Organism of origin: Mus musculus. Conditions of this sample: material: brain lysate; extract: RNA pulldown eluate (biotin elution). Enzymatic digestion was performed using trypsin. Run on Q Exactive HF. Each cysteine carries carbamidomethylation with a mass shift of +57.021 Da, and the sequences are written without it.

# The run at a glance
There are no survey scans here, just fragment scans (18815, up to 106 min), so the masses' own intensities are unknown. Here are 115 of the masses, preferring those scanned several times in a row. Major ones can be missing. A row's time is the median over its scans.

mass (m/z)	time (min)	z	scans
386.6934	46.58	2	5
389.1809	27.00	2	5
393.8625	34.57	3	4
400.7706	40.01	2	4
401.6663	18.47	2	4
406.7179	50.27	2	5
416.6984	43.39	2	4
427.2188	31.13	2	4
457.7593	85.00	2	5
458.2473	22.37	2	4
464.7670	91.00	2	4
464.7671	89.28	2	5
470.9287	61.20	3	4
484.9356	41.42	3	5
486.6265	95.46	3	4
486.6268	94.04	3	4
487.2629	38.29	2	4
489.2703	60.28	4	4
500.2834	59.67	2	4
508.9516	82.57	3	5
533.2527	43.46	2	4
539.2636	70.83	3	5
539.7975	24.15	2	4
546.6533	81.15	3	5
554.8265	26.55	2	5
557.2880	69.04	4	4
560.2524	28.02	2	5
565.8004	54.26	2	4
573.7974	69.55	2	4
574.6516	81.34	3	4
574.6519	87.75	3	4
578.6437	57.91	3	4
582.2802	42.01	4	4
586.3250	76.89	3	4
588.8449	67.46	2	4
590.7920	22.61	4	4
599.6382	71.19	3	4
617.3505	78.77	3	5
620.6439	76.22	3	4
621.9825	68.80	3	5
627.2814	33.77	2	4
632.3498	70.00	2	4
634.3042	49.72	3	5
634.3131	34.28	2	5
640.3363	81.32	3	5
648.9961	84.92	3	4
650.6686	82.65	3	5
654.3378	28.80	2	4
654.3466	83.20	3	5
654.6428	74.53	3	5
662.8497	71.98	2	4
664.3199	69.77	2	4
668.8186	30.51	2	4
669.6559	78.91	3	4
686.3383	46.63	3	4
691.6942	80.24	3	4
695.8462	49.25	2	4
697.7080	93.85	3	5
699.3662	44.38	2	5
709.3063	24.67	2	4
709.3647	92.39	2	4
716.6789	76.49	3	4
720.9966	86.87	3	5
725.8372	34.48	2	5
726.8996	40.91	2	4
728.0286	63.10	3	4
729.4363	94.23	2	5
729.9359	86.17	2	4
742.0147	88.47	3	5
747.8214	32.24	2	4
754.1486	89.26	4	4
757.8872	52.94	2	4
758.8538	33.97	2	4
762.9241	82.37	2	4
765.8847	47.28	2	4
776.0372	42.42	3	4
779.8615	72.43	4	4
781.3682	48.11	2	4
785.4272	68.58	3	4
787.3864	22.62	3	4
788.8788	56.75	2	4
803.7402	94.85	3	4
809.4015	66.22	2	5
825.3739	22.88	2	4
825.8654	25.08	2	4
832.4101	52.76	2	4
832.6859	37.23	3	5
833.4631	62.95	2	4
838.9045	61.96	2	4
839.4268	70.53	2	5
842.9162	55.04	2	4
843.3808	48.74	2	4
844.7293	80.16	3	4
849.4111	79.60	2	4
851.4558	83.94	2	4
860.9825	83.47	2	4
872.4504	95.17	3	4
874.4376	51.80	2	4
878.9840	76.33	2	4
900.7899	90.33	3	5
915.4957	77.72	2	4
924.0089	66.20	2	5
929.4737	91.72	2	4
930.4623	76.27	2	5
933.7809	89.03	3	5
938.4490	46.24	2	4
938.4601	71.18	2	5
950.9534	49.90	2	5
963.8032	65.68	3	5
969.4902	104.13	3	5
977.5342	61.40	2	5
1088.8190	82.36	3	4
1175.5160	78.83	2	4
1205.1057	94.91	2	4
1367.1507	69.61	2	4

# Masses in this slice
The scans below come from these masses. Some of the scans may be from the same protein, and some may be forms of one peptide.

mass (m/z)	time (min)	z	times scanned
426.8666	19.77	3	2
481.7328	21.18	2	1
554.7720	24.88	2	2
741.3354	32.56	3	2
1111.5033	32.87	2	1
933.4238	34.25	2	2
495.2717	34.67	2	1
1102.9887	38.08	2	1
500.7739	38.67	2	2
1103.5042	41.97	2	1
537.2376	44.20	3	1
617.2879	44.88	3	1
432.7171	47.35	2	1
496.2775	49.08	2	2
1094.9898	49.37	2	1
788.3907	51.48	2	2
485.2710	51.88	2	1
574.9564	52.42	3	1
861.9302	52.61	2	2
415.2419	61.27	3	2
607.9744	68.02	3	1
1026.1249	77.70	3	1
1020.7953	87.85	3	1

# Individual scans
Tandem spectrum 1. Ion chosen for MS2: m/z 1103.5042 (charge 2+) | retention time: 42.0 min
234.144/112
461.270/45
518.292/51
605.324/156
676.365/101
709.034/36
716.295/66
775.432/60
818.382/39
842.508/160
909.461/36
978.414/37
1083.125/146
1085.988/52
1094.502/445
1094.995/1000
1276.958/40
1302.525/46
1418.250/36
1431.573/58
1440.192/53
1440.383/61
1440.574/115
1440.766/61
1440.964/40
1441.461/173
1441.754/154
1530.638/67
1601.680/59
Call: QAQQDRDEMAEEVASGNLSK (confidence 0.90)
Protein: Myosin-14 (Myh14, Q6URW6)
Explained peaks:
1095.00: prec-NH3++
1094.50: prec-H2O++
605.32: y6
234.14: y2
676.37: y7
1530.64: b13
716.30: b12++
775.43: y8
1601.68: b14
1431.57: b12
518.29: y5
1302.53: b11
461.27: y4
818.38: y15++
978.41: b18-NH3++

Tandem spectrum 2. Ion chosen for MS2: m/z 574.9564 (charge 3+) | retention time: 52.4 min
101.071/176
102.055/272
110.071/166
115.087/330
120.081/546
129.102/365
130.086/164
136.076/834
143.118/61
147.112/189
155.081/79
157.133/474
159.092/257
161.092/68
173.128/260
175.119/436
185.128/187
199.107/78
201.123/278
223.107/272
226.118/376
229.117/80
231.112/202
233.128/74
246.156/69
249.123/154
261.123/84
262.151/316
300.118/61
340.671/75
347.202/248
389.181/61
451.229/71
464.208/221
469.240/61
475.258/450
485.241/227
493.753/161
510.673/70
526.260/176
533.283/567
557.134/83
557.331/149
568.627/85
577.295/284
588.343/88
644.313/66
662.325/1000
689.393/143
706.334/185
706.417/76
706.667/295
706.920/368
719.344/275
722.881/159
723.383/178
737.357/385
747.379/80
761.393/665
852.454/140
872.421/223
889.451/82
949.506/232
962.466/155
Call: TPNVGGPGGPQVEWTAR (confidence 0.99)
Protein: Myosin-14 (Myh14, Q6URW6)
Explained peaks:
662.33: y5
761.39: y6
533.28: y4
175.12: y1
737.36: b9
719.34: b9-H2O
102.06: imm E
159.09: imm W
347.20: y3
485.24: y8-NH3++
872.42: y7-NH3
101.07: imm Q
526.26: b6
493.75: y8++
962.47: b11
889.45: y7
199.11: b2
451.23: b5-H2O
246.16: y2
644.31: y5-H2O
469.24: b5

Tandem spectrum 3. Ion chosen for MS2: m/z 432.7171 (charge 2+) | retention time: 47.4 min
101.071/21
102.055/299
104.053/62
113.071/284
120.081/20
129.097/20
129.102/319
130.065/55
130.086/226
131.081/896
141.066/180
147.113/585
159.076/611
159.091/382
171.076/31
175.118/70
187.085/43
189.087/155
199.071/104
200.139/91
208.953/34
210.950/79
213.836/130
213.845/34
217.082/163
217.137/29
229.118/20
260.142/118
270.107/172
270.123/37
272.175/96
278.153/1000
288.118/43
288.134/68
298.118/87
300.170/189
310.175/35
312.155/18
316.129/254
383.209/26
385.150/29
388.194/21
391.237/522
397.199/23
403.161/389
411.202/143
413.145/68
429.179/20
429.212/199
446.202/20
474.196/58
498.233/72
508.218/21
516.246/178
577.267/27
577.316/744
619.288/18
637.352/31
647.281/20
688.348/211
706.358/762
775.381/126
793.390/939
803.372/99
Call: ASEWLMK (confidence 0.99)
Protein: Myosin-14 (Myh14, Q6URW6)
Explained peaks:
278.15: y2
793.39: y6
131.08: a2
706.36: y5
577.32: y4
159.08: b2
147.11: y1
391.24: y3
403.16: SEW internal
159.09: imm W
129.10: y1-H2O
102.06: imm E
316.13: EW internal
130.09: y1-NH3
688.35: y5-H2O
429.21: EWL internal
300.17: WL internal
141.07: b2-H2O
516.25: SEWL internal
270.11: b3-H2O
217.08: SE internal
189.09: SE-CO internal
411.20: EWL-H2O internal
775.38: y6-H2O
260.14: y2-H2O
199.07: SE-H2O internal
272.18: WL-CO internal
298.12: EW-H2O internal
288.13: EW-CO internal
104.05: imm M
474.20: b4
288.12: b3
385.15: SEW-H2O internal
397.20: y6++
388.19: y6-H2O++
446.20: a4

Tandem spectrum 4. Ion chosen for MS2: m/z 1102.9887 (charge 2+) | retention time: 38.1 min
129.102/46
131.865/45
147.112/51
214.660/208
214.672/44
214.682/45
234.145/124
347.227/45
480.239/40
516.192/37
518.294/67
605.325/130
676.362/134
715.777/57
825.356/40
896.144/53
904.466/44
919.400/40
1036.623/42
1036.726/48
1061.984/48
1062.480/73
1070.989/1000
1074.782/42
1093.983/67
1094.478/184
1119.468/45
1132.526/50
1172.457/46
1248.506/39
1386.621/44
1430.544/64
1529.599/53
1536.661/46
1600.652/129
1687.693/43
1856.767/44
Compared with scan 1, this peptide measures about 1.03 Da lighter. The peaks in common include that scan's y2, y5, y6 and y7. Shifted by that mass, divided by the ion's charge: scan 1's b12 to 1430.54, b12++ to 715.78, b13 to 1529.60, b14 to 1600.65.
Call: (pyro)-QAQQDRDEM(ox)AEEVASGNLSK (confidence 0.99)
Protein: Myosin-14 (Myh14, Q6URW6)
Explained peaks:
1070.99: prec-CH4SO++
1094.48: prec-NH3++
676.36: y7
605.33: y6
1600.65: b14
234.15: y2
518.29: y5
1093.98: prec-H2O++
1430.54: b12
715.78: b12++
1529.60: b13
147.11: y1
1536.66: b14-CH4SO
1172.46: b10
129.10: y1-H2O
347.23: y3
904.47: y9
1687.69: b15
825.36: b7

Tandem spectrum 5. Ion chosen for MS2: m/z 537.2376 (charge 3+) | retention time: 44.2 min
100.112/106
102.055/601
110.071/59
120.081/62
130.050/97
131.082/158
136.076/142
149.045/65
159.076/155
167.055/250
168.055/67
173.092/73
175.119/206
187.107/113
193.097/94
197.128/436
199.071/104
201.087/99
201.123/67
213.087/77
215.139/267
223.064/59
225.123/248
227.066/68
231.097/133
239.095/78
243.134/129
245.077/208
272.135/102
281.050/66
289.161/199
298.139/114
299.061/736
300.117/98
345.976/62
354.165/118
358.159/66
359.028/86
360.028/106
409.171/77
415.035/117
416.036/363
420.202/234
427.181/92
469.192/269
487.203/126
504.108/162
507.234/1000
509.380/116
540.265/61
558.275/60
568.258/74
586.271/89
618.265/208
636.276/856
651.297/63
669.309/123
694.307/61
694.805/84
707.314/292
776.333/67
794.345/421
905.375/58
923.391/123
Call: ELEDVTESAESMNR (confidence 0.99)
Protein: Myosin-14 (Myh14, Q6URW6)
Explained peaks:
507.23: y4
636.28: y5
102.06: a1
794.35: y7
707.31: y6
469.19: b4-H2O
215.14: a2
225.12: b2-H2O
420.20: y3
245.08: ED internal
618.27: y5-H2O
175.12: y1
289.16: y2
131.08: SA-CO internal
159.08: SA internal
231.10: TE internal
243.13: b2
487.20: b4
669.31: b6-H2O
923.39: y8
272.14: y2-NH3
201.09: AE internal
586.27: b5
213.09: TE-H2O internal
568.26: b5-H2O
173.09: AE-CO internal
227.07: ED-H2O internal
776.33: y7-H2O
201.12: VT internal
358.16: LED internal
558.28: a5
905.38: y8-H2O

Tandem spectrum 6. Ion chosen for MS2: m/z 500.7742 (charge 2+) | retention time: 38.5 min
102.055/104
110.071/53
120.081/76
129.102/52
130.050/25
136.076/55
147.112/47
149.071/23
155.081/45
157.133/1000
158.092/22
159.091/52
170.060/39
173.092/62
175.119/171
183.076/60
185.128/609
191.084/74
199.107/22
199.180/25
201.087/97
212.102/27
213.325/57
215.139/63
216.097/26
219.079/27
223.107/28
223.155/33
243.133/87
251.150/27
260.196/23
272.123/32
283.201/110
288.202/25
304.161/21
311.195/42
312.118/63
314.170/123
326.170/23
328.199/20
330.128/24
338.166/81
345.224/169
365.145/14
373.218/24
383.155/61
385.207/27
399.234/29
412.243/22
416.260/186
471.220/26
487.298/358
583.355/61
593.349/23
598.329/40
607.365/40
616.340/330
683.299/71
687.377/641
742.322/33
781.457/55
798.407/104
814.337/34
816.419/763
Call: ALEAEAAGLR (confidence 0.99)
Protein: Myosin-14 (Myh14, Q6URW6)
Explained peaks:
157.13: a2
816.42: y8
687.38: y7
185.13: b2
487.30: y5
616.34: y6
416.26: y4
175.12: y1
345.22: y3
314.17: b3
798.41: y8-H2O
102.06: imm E
201.09: EA internal
243.13: LE internal
312.12: EAE-H2O internal
215.14: LE-CO internal
173.09: EA-CO internal
183.08: EA-H2O internal
598.33: y6-H2O
272.12: AEA internal
399.23: y4-NH3
385.21: b4
288.20: y2
330.13: EAE internal
158.09: y1-NH3
328.20: y3-NH3

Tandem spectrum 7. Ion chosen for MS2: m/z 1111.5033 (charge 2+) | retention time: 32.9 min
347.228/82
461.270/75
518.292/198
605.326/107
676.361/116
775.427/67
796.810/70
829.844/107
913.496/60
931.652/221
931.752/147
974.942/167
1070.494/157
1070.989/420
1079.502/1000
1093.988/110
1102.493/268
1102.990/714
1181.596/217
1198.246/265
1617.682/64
Against scan 1, this peptide measures about 16.00 Da heavier. The peaks in common include scan 1's y4, y5, y6, y7 and y8. Moved by the same mass: scan 1's b14 to 1617.68.
Call: QAQQDRDEM(ox)AEEVASGNLSK (confidence 0.90)
Protein: Myosin-14 (Myh14, Q6URW6)
Explained peaks:
1079.50: prec-CH4SO++
1102.99: prec-NH3++
1102.49: prec-H2O++
518.29: y5
676.36: y7
605.33: y6
347.23: y3
461.27: y4
775.43: y8
1617.68: b14

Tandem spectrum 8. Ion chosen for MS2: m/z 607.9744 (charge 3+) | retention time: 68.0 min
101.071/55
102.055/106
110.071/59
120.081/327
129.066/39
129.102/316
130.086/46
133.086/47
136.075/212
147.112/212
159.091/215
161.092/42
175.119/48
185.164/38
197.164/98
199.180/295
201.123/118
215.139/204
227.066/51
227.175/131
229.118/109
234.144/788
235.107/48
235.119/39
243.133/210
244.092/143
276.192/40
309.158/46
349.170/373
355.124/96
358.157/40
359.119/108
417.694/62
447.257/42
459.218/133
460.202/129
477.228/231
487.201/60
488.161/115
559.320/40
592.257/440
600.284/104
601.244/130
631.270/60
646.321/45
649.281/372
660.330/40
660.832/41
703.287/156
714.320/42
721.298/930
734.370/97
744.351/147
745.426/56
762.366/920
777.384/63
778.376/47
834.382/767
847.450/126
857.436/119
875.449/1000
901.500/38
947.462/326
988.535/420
Call: KFEEDLLLLEDQN(deam)SK (confidence 0.99)
Protein: Myosin-14 (Myh14, Q6URW6)
Explained peaks:
875.45: b7
721.30: y6
762.37: b6
234.14: y2
834.38: y7
592.26: y5
988.54: b8
349.17: y3
649.28: b5
120.08: imm F
947.46: y8
129.10: y1-H2O
199.18: LL-CO internal
477.23: y4
147.11: y1
243.13: LE internal
215.14: LE-CO internal
703.29: y6-H2O
744.35: b6-H2O
244.09: DQ internal
459.22: y4-H2O
227.18: LL internal
460.20: y4-NH3
847.45: a7
857.44: b7-H2O
201.12: DL-CO internal
488.16: EDQN(deam) internal
229.12: DL internal
359.12: DQN(deam) internal
102.06: imm E
734.37: a6
417.69: y7++
631.27: b5-H2O
487.20: EEDL internal
101.07: imm Q
130.09: y1-NH3
358.16: EDL internal

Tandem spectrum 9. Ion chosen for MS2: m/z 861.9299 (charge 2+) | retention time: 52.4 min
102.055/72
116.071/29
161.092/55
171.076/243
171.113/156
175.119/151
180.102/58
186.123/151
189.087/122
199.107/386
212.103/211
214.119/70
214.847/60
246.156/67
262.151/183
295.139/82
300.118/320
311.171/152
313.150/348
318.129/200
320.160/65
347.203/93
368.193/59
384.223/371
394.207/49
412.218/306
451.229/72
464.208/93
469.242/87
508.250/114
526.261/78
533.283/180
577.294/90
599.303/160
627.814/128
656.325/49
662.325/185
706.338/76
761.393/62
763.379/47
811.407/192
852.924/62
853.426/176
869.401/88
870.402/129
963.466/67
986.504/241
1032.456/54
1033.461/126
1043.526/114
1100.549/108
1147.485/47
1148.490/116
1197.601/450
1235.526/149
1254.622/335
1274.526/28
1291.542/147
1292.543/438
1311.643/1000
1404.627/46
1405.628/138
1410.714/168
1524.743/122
The same neutral mass as scan 2, at another charge and at about the same time. The peaks in common include scan 2's b5, b6, y1, y2, y3, y4, y5 and y6.
Call: TPNVGGPGGPQVEWTAR (confidence 0.99)
Protein: Myosin-14 (Myh14, Q6URW6)
Explained peaks:
1311.64: y13
1197.60: y11
199.11: b2
384.22: a4
313.15: b3
1254.62: y12
412.22: b4
986.50: y8
212.10: PN internal
811.41: y16++
662.33: y5
533.28: y4
1410.71: y14
599.30: y11++
171.11: a2
311.17: PNV internal
186.12: NV-CO internal
175.12: y1
627.81: y12++
1524.74: y15
508.25: b6-H2O
1043.53: y9
1100.55: y10
347.20: y3
469.24: b5
295.14: b3-H2O
526.26: b6
451.23: b5-H2O
102.06: imm E
214.12: NV internal
246.16: y2
761.39: y6
852.92: prec-H2O++
368.19: PNVG internal
394.21: b4-H2O
656.33: y13++
Likely also present: STELGSDYYELSDSR [z=2] - b2 189.09, y2 262.15, b3 318.13, y4 464.21, y5 577.29, y6 706.34, y7 869.40, y8 1032.46, y9 1147.49, y11 1291.54, y12 1404.63

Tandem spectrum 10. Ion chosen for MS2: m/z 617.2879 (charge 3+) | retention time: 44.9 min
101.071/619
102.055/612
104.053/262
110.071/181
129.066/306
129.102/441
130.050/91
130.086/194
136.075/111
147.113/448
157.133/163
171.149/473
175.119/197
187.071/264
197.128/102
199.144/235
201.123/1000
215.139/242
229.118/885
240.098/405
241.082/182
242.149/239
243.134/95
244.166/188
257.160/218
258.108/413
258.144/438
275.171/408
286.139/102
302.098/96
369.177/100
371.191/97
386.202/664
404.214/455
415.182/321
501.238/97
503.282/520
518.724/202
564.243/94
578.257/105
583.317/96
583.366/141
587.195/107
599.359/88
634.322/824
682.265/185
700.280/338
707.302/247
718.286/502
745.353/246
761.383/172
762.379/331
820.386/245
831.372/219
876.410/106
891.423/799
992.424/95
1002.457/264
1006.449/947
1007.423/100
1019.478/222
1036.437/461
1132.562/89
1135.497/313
Call: LDGESSELQEQMVEQK (confidence 0.99)
Protein: Myosin-14 (Myh14, Q6URW6)
Explained peaks:
201.12: a2
229.12: b2
634.32: y5
891.42: y7
386.20: y3-H2O
101.07: imm Q
102.06: imm E
503.28: y4
718.29: b7
404.21: y3
147.11: y1
129.10: y1-H2O
258.14: a3
258.11: QE internal
275.17: y2
240.10: QE-H2O internal
700.28: b7-H2O
762.38: y6
415.18: b4
187.07: GE internal
1002.46: y8-NH3
104.05: imm M
745.35: y6-NH3
215.14: EL-CO internal
242.15: LQ internal
1019.48: y8
831.37: b8
257.16: y2-H2O
130.09: y1-NH3
286.14: b3
501.24: y8-H2O++
371.19: ELQ internal
302.10: DGE internal
243.13: EL internal
1132.56: y9

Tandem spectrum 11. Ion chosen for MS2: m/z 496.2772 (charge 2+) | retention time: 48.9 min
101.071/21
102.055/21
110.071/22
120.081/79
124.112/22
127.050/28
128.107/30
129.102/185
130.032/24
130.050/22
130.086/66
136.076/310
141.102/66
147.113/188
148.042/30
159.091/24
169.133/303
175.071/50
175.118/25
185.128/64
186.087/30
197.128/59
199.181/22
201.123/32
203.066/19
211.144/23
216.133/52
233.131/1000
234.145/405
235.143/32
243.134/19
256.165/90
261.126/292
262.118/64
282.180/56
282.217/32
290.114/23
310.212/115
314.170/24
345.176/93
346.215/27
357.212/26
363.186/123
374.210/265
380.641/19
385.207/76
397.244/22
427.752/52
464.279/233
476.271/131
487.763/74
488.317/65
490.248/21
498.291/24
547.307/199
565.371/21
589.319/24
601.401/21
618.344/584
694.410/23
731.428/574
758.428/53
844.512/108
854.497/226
Call: M(ox)LIAALESK (confidence 0.99)
Protein: Myosin-14 (Myh14, Q6URW6)
Explained peaks:
233.13: a2
618.34: y6
731.43: y7
234.15: y2
261.13: b2
374.21: b3
464.28: prec-CH4SO++
547.31: y5
147.11: y1
129.10: y1-H2O
476.27: y4
363.19: y3
310.21: b3-CH4SO
844.51: y8
345.18: y3-H2O
256.17: IAA internal
385.21: AALE internal
487.76: prec-NH3++
130.09: y1-NH3
185.13: IA internal
197.13: b2-CH4SO
216.13: y2-H2O
346.22: a3
357.21: y7-H2O++
314.17: ALE internal
694.41: b7-CH4SO
102.06: imm E
565.37: b6-CH4SO
243.13: LE internal

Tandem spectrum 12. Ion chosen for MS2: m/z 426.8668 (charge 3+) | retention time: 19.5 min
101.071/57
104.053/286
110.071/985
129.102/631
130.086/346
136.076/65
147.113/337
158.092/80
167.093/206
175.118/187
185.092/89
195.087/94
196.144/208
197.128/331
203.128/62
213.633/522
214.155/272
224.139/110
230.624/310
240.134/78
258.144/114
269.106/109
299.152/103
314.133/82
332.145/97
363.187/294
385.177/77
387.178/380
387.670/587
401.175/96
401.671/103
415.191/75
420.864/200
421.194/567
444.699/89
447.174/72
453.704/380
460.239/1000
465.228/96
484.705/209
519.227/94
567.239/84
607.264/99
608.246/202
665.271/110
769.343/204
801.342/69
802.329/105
Call: none found

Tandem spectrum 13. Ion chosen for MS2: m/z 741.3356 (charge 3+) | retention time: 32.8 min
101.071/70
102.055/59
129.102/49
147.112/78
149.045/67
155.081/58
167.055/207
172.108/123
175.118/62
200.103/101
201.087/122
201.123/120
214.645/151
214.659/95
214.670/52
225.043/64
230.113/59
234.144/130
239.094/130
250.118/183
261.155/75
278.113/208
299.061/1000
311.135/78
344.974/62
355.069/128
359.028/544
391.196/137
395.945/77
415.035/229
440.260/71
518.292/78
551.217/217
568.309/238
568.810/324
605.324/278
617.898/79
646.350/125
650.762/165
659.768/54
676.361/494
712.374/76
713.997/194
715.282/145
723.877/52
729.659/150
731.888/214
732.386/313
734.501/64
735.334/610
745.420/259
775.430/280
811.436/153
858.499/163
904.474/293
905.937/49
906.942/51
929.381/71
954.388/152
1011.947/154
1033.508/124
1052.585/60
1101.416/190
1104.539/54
The same neutral mass as scan 7, at another charge and at about the same time. The peaks in common include that scan's y5, y6, y7 and y8.
Call: QAQQDRDEM(ox)AEEVASGNLSK (confidence 0.99)
Protein: Myosin-14 (Myh14, Q6URW6)
Explained peaks:
735.33: prec-H2O+++
676.36: y7
904.47: y9
775.43: y8
605.32: y6
551.22: b9-NH3++
1101.42: b9-NH3
650.76: b11-H2O++
1011.95: y18++
954.39: b8-NH3
715.28: b12-H2O++
234.14: y2
1033.51: y10
172.11: a2
200.10: b2
311.14: b3-NH3
518.29: y5
147.11: y1
929.38: b17-H2O++
101.07: a1
102.06: imm E
1104.54: y11
659.77: b11++
129.10: y1-H2O

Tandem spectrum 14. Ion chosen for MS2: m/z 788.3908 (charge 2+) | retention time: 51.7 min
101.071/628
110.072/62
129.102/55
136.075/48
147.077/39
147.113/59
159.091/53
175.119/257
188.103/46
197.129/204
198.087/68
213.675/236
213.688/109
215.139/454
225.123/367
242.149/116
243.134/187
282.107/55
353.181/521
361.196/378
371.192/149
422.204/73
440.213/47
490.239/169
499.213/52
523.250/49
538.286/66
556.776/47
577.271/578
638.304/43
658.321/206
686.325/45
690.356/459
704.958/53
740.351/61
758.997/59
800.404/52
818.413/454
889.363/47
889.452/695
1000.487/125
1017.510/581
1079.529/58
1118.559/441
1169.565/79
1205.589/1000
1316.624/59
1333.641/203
Call: ELQSTQAQLSEWR (confidence 0.99)
Protein: Myosin-14 (Myh14, Q6URW6)
Explained peaks:
1205.59: y10
889.45: y7
101.07: imm Q
1017.51: y8
577.27: y4
353.18: b3-H2O
690.36: y5
818.41: y6
215.14: a2
1118.56: y9
361.20: y2
225.12: b2-H2O
175.12: y1
658.32: y11-H2O++
1333.64: y11
243.13: b2
490.24: y3
371.19: b3
1000.49: y8-NH3
242.15: LQ internal
740.35: b7-H2O
1316.62: y11-NH3
159.09: imm W
800.40: y6-H2O
440.21: b4-H2O

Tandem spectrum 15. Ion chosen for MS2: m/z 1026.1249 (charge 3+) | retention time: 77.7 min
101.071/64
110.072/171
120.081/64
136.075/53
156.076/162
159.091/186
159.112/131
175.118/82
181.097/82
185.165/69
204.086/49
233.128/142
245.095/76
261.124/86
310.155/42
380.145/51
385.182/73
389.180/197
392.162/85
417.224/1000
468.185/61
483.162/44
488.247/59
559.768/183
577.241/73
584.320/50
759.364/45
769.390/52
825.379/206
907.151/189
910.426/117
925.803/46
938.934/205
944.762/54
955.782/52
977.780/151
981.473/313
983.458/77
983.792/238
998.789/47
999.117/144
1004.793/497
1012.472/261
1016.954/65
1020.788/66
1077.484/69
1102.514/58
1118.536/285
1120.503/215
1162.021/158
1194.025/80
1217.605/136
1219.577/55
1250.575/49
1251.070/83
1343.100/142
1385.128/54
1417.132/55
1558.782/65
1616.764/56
Call: M(ox)PFGQLM(ox)SEFGGSGTGGWVHGVSFSASGNR (confidence 0.90)
Protein: Actin-related protein 2/3 complex subunit 1A (Arpc1a, Q9R0Q6)
Explained peaks:
1004.79: prec-CH4SO+++
981.47: y10
1118.54: y11
1012.47: y21++
1120.50: y23++
825.38: y8
938.93: y20++
159.09: imm W
559.77: y11++
110.07: imm H
1162.02: y24-CH4SO++
1343.10: y27++
1217.61: y12
910.43: y19++
392.16: b3
1251.07: y25++ isotope
175.12: y1
181.10: b2-CH4SO
1194.03: y24++
245.10: b2
577.24: b5
101.07: imm Q
120.08: imm F
944.76: y28+++
1250.58: y25++
759.36: y15++

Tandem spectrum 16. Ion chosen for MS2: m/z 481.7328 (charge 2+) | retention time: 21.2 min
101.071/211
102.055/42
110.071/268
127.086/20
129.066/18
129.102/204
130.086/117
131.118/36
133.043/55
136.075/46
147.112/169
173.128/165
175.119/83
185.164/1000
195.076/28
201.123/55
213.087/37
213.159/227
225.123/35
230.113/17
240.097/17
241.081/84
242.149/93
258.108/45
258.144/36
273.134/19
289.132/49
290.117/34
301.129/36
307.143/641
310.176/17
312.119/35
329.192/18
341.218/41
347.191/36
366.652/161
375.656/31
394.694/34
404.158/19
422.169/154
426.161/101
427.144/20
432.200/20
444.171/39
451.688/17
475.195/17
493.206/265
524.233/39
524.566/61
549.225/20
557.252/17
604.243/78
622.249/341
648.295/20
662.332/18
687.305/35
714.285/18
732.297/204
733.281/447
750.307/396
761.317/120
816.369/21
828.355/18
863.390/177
Call: HYDSIAEK (confidence 0.90)
Protein: AP1AR (Ap1ar, E9PYF7)
Explained peaks:
110.07: imm H
129.10: y1-H2O
147.11: y1
130.09: y1-NH3
136.08: imm Y
102.06: imm E
301.13: b2
347.19: y3
258.14: y2-H2O
687.31: b6
273.13: a2
662.33: y6

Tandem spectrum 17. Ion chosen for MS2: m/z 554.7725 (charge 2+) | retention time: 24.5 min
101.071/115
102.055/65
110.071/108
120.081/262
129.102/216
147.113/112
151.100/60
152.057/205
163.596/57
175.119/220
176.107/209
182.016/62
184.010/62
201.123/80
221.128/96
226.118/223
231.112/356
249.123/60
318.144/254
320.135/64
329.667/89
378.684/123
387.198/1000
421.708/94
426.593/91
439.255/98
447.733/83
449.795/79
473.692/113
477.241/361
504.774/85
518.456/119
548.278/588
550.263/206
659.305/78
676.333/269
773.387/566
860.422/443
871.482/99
Call: FTSPQAGASSR (confidence 0.99)
Protein: Cortactin-binding protein 2 (Cttnbp2, B9EJA2)
Explained peaks:
387.20: y8++
548.28: y6
773.39: y8
860.42: y9
477.24: y5
231.11: b2-H2O
676.33: y7
120.08: imm F
318.14: b3-H2O
226.12: PQ internal
175.12: y1
378.68: y8-NH3++
101.07: imm Q
221.13: a2
421.71: y9-H2O++
329.67: y7-H2O++
659.31: y7-NH3
249.12: b2

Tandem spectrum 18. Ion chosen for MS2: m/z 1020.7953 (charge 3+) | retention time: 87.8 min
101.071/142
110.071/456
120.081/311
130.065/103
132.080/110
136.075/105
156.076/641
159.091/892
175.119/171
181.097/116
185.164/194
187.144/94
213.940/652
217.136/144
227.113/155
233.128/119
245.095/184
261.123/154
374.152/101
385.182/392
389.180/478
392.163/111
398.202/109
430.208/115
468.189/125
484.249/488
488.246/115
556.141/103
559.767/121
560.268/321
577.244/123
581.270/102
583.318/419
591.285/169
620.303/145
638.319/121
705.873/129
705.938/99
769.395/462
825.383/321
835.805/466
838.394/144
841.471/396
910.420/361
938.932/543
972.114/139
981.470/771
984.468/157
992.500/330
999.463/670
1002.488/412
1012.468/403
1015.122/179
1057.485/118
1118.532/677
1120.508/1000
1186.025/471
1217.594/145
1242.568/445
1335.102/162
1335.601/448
Relative to scan 15, this peptide measures about 15.99 Da lighter. The peaks in common include scan 15's y10, y11, y11++, y12, y19++, y20++, y21++ and y23++. Shifted by that mass, divided by the ion's charge: scan 15's y24++ to 1186.03, y25++ to 1242.57, y27++ to 1335.10.
Call: M(ox)PFGQLMSEFGGSGTGGWVHGVSFSASGNR (confidence 0.99)
Protein: Actin-related protein 2/3 complex subunit 1A (Arpc1a, Q9R0Q6)
Explained peaks:
1120.51: y23++
159.09: imm W
981.47: y10
1118.53: y11
999.46: prec-CH4SO+++
938.93: y20++
1186.03: y24++
110.07: imm H
1335.60: y27++ isotope
1242.57: y25++
1012.47: y21++
910.42: y19++
825.38: y8
120.08: imm F
245.10: b2
1015.12: prec-NH3+++
175.12: y1
591.29: y6
1335.10: y27++
1217.59: y12
838.39: y17++
101.07: imm Q
577.24: b5
559.77: y11++
181.10: b2-CH4SO
430.21: PFGQ internal
392.16: b3
374.15: b3-H2O

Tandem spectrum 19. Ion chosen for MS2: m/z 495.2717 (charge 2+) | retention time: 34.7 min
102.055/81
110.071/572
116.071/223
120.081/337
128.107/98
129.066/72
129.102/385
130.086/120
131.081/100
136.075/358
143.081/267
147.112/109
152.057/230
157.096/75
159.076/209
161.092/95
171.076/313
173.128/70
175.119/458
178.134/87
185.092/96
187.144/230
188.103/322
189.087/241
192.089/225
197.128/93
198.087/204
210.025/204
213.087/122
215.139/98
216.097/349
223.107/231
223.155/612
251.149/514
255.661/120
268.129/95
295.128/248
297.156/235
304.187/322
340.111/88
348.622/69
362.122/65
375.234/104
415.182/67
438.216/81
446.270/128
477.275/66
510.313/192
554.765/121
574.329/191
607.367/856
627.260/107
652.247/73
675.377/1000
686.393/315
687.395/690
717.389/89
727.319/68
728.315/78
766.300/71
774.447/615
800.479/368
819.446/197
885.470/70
Call: NTVTQALSR (confidence 0.99)
Protein: Cortactin-binding protein 2 (Cttnbp2, B9EJA2)
Explained peaks:
675.38: y6
774.45: y7
175.12: y1
216.10: b2
188.10: a2
297.16: b3-H2O
198.09: b2-H2O
574.33: y5
446.27: y4
375.23: y3

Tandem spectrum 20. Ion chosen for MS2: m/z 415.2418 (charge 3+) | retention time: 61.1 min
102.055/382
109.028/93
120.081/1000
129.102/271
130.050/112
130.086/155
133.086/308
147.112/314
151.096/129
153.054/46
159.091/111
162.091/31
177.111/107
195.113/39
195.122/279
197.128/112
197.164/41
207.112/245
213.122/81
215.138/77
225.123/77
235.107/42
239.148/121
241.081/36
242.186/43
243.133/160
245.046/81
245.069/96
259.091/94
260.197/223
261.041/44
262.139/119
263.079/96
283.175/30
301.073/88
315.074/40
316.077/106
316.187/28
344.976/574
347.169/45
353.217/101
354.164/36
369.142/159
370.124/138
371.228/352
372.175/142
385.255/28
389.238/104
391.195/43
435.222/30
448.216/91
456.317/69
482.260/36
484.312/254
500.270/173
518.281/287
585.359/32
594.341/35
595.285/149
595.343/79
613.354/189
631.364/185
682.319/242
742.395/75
Call: KLELELEELK (confidence 0.99)
Protein: Myosin-14 (Myh14, Q6URW6)
Explained peaks:
102.06: imm E
371.23: b3
147.11: y1
518.28: y4
195.12: y3++
129.10: y1-H2O
484.31: b4
260.20: y2
613.35: b5
631.36: y5
500.27: y4-H2O
130.09: y1-NH3
372.18: ELE internal
177.11: b3-H2O++
389.24: y3
353.22: b3-H2O
595.34: b5-H2O
742.40: y6-H2O
456.32: a4
242.19: b2
354.16: ELE-H2O internal
585.36: a5
316.19: y5++

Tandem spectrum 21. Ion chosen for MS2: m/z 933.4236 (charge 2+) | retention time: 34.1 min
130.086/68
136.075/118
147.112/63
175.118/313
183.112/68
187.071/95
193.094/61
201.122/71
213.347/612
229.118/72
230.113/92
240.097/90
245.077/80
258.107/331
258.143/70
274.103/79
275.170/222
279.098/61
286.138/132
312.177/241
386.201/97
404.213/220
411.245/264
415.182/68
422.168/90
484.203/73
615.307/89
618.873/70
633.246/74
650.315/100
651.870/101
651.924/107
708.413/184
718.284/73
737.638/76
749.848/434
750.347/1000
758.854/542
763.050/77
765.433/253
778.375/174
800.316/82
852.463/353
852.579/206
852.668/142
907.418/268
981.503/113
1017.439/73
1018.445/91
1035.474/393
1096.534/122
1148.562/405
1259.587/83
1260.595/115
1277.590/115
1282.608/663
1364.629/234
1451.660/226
Relative to scan 10, this peptide measures about 15.99 Da heavier. Shared peaks include scan 10's b2, b3, b4, b7, y1, y2 and y3. Moved by the same mass: that scan's y5 to 650.32, y6 to 778.38, y7 to 907.42, y8 to 1035.47, y9 to 1148.56.
Call: LDGESSELQEQM(ox)VEQK (confidence 0.99)
Protein: Myosin-14 (Myh14, Q6URW6)
Explained peaks:
1148.56: y9
1035.47: y8
907.42: y7
1364.63: y11
1451.66: y12
275.17: y2
404.21: y3
778.38: y6
286.14: b3
1260.60: y10-H2O isotope
1277.59: y10
650.32: y5
386.20: y3-H2O
1018.45: y8-NH3
1259.59: y10-H2O
274.10: GES internal
718.28: b7
484.20: b5-H2O
229.12: b2
201.12: a2
258.14: a3
130.09: y1-NH3
415.18: b4
147.11: y1

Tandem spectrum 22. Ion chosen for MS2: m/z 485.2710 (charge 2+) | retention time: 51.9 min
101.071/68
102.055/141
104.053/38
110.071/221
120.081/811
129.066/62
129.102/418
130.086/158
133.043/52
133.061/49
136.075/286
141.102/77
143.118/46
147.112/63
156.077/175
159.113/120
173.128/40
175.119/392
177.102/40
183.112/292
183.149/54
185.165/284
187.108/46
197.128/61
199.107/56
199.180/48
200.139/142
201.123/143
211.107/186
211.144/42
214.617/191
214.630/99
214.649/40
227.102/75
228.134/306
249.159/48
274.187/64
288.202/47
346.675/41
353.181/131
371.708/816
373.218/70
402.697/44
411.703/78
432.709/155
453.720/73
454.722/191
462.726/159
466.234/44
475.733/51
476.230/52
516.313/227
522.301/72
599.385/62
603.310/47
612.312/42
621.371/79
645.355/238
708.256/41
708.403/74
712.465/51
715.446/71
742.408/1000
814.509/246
Call: LNPEELVR (confidence 0.99)
Protein: Kinesin light chain 3 (Klc3, Q91W40)
Explained peaks:
742.41: y6
371.71: y6++
175.12: y1
228.13: b2
645.36: y5
516.31: y4
211.11: b2-NH3
200.14: a2
102.06: imm E
274.19: y2

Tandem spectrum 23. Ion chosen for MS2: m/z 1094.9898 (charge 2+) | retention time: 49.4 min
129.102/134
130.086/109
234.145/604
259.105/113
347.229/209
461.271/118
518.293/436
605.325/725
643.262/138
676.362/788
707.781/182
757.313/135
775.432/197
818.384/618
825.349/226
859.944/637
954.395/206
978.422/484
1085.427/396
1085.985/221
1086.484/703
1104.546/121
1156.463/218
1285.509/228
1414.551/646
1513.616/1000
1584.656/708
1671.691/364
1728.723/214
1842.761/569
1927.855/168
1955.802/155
Relative to scan 4, this peptide measures about 16.00 Da lighter. Recurring here: scan 4's b7, y2, y3, y5, y6 and y7. Moved by the same mass, divided by the ion's charge: that scan's b10 to 1156.46, b12 to 1414.55, b12++ to 707.78, b13 to 1513.62, b14 to 1584.66.
Call: (pyro)-QAQQDRDEMAEEVASGNLSK (confidence 0.99)
Protein: Myosin-14 (Myh14, Q6URW6)
Explained peaks:
1513.62: b13
676.36: y7
605.33: y6
1584.66: b14
1086.48: prec-NH3++
1414.55: b12
818.38: y15++
234.15: y2
1842.76: b17
978.42: b18++
518.29: y5
1085.43: b9
1671.69: b15
1285.51: b11
825.35: b7
1085.99: prec-H2O++
1156.46: b10
1728.72: b16
347.23: y3
954.40: b8
775.43: y8
707.78: b12++
643.26: b11++
757.31: b13++
129.10: y1-H2O
1104.55: y11
461.27: y4
259.11: SGN internal
130.09: y1-NH3

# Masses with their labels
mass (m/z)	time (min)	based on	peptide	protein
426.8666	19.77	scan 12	unknown	-
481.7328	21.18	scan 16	HYDSIAEK	Ap1ar
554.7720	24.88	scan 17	FTSPQAGASSR	Cttnbp2
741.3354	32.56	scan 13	QAQQDRDEM(ox)AEEVASGNLSK	Myh14
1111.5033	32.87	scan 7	QAQQDRDEM(ox)AEEVASGNLSK	Myh14
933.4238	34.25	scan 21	LDGESSELQEQM(ox)VEQK	Myh14
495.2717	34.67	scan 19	NTVTQALSR	Cttnbp2
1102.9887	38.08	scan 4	(pyro)-QAQQDRDEM(ox)AEEVASGNLSK	Myh14
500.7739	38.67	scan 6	ALEAEAAGLR	Myh14
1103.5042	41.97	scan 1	QAQQDRDEMAEEVASGNLSK	Myh14
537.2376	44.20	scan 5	ELEDVTESAESMNR	Myh14
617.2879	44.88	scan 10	LDGESSELQEQMVEQK	Myh14
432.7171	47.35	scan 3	ASEWLMK	Myh14
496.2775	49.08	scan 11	M(ox)LIAALESK	Myh14
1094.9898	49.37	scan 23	(pyro)-QAQQDRDEMAEEVASGNLSK	Myh14
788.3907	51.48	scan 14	ELQSTQAQLSEWR	Myh14
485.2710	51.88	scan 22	LNPEELVR	Klc3
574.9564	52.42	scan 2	TPNVGGPGGPQVEWTAR	Myh14
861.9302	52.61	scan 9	TPNVGGPGGPQVEWTAR	Myh14
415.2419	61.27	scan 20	KLELELEELK	Myh14
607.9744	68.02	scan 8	KFEEDLLLLEDQN(deam)SK	Myh14
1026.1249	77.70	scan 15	M(ox)PFGQLM(ox)SEFGGSGTGGWVHGVSFSASGNR	Arpc1a
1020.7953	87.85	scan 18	M(ox)PFGQLMSEFGGSGTGGWVHGVSFSASGNR	Arpc1a

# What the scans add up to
- Scans 1, 2, 3, 4, 5, 6, 7, 8, 9, 10, 11, 13, 14, 20, 21 and 23: 10 peptides of Myosin-14 (Myh14, Q6URW6). These scans cover residues 33-49, 611-617, 1003-1017, 1081-1096, 1361-1370, 1386-1398, 1642-1651, 1726-1745, 1835-1843 and 1927-1940 of its 2000 residues.
- Scans 17 and 19: 2 peptides of Cortactin-binding protein 2 (Cttnbp2, B9EJA2). These scans cover residues 487-506 of its 1648 residues.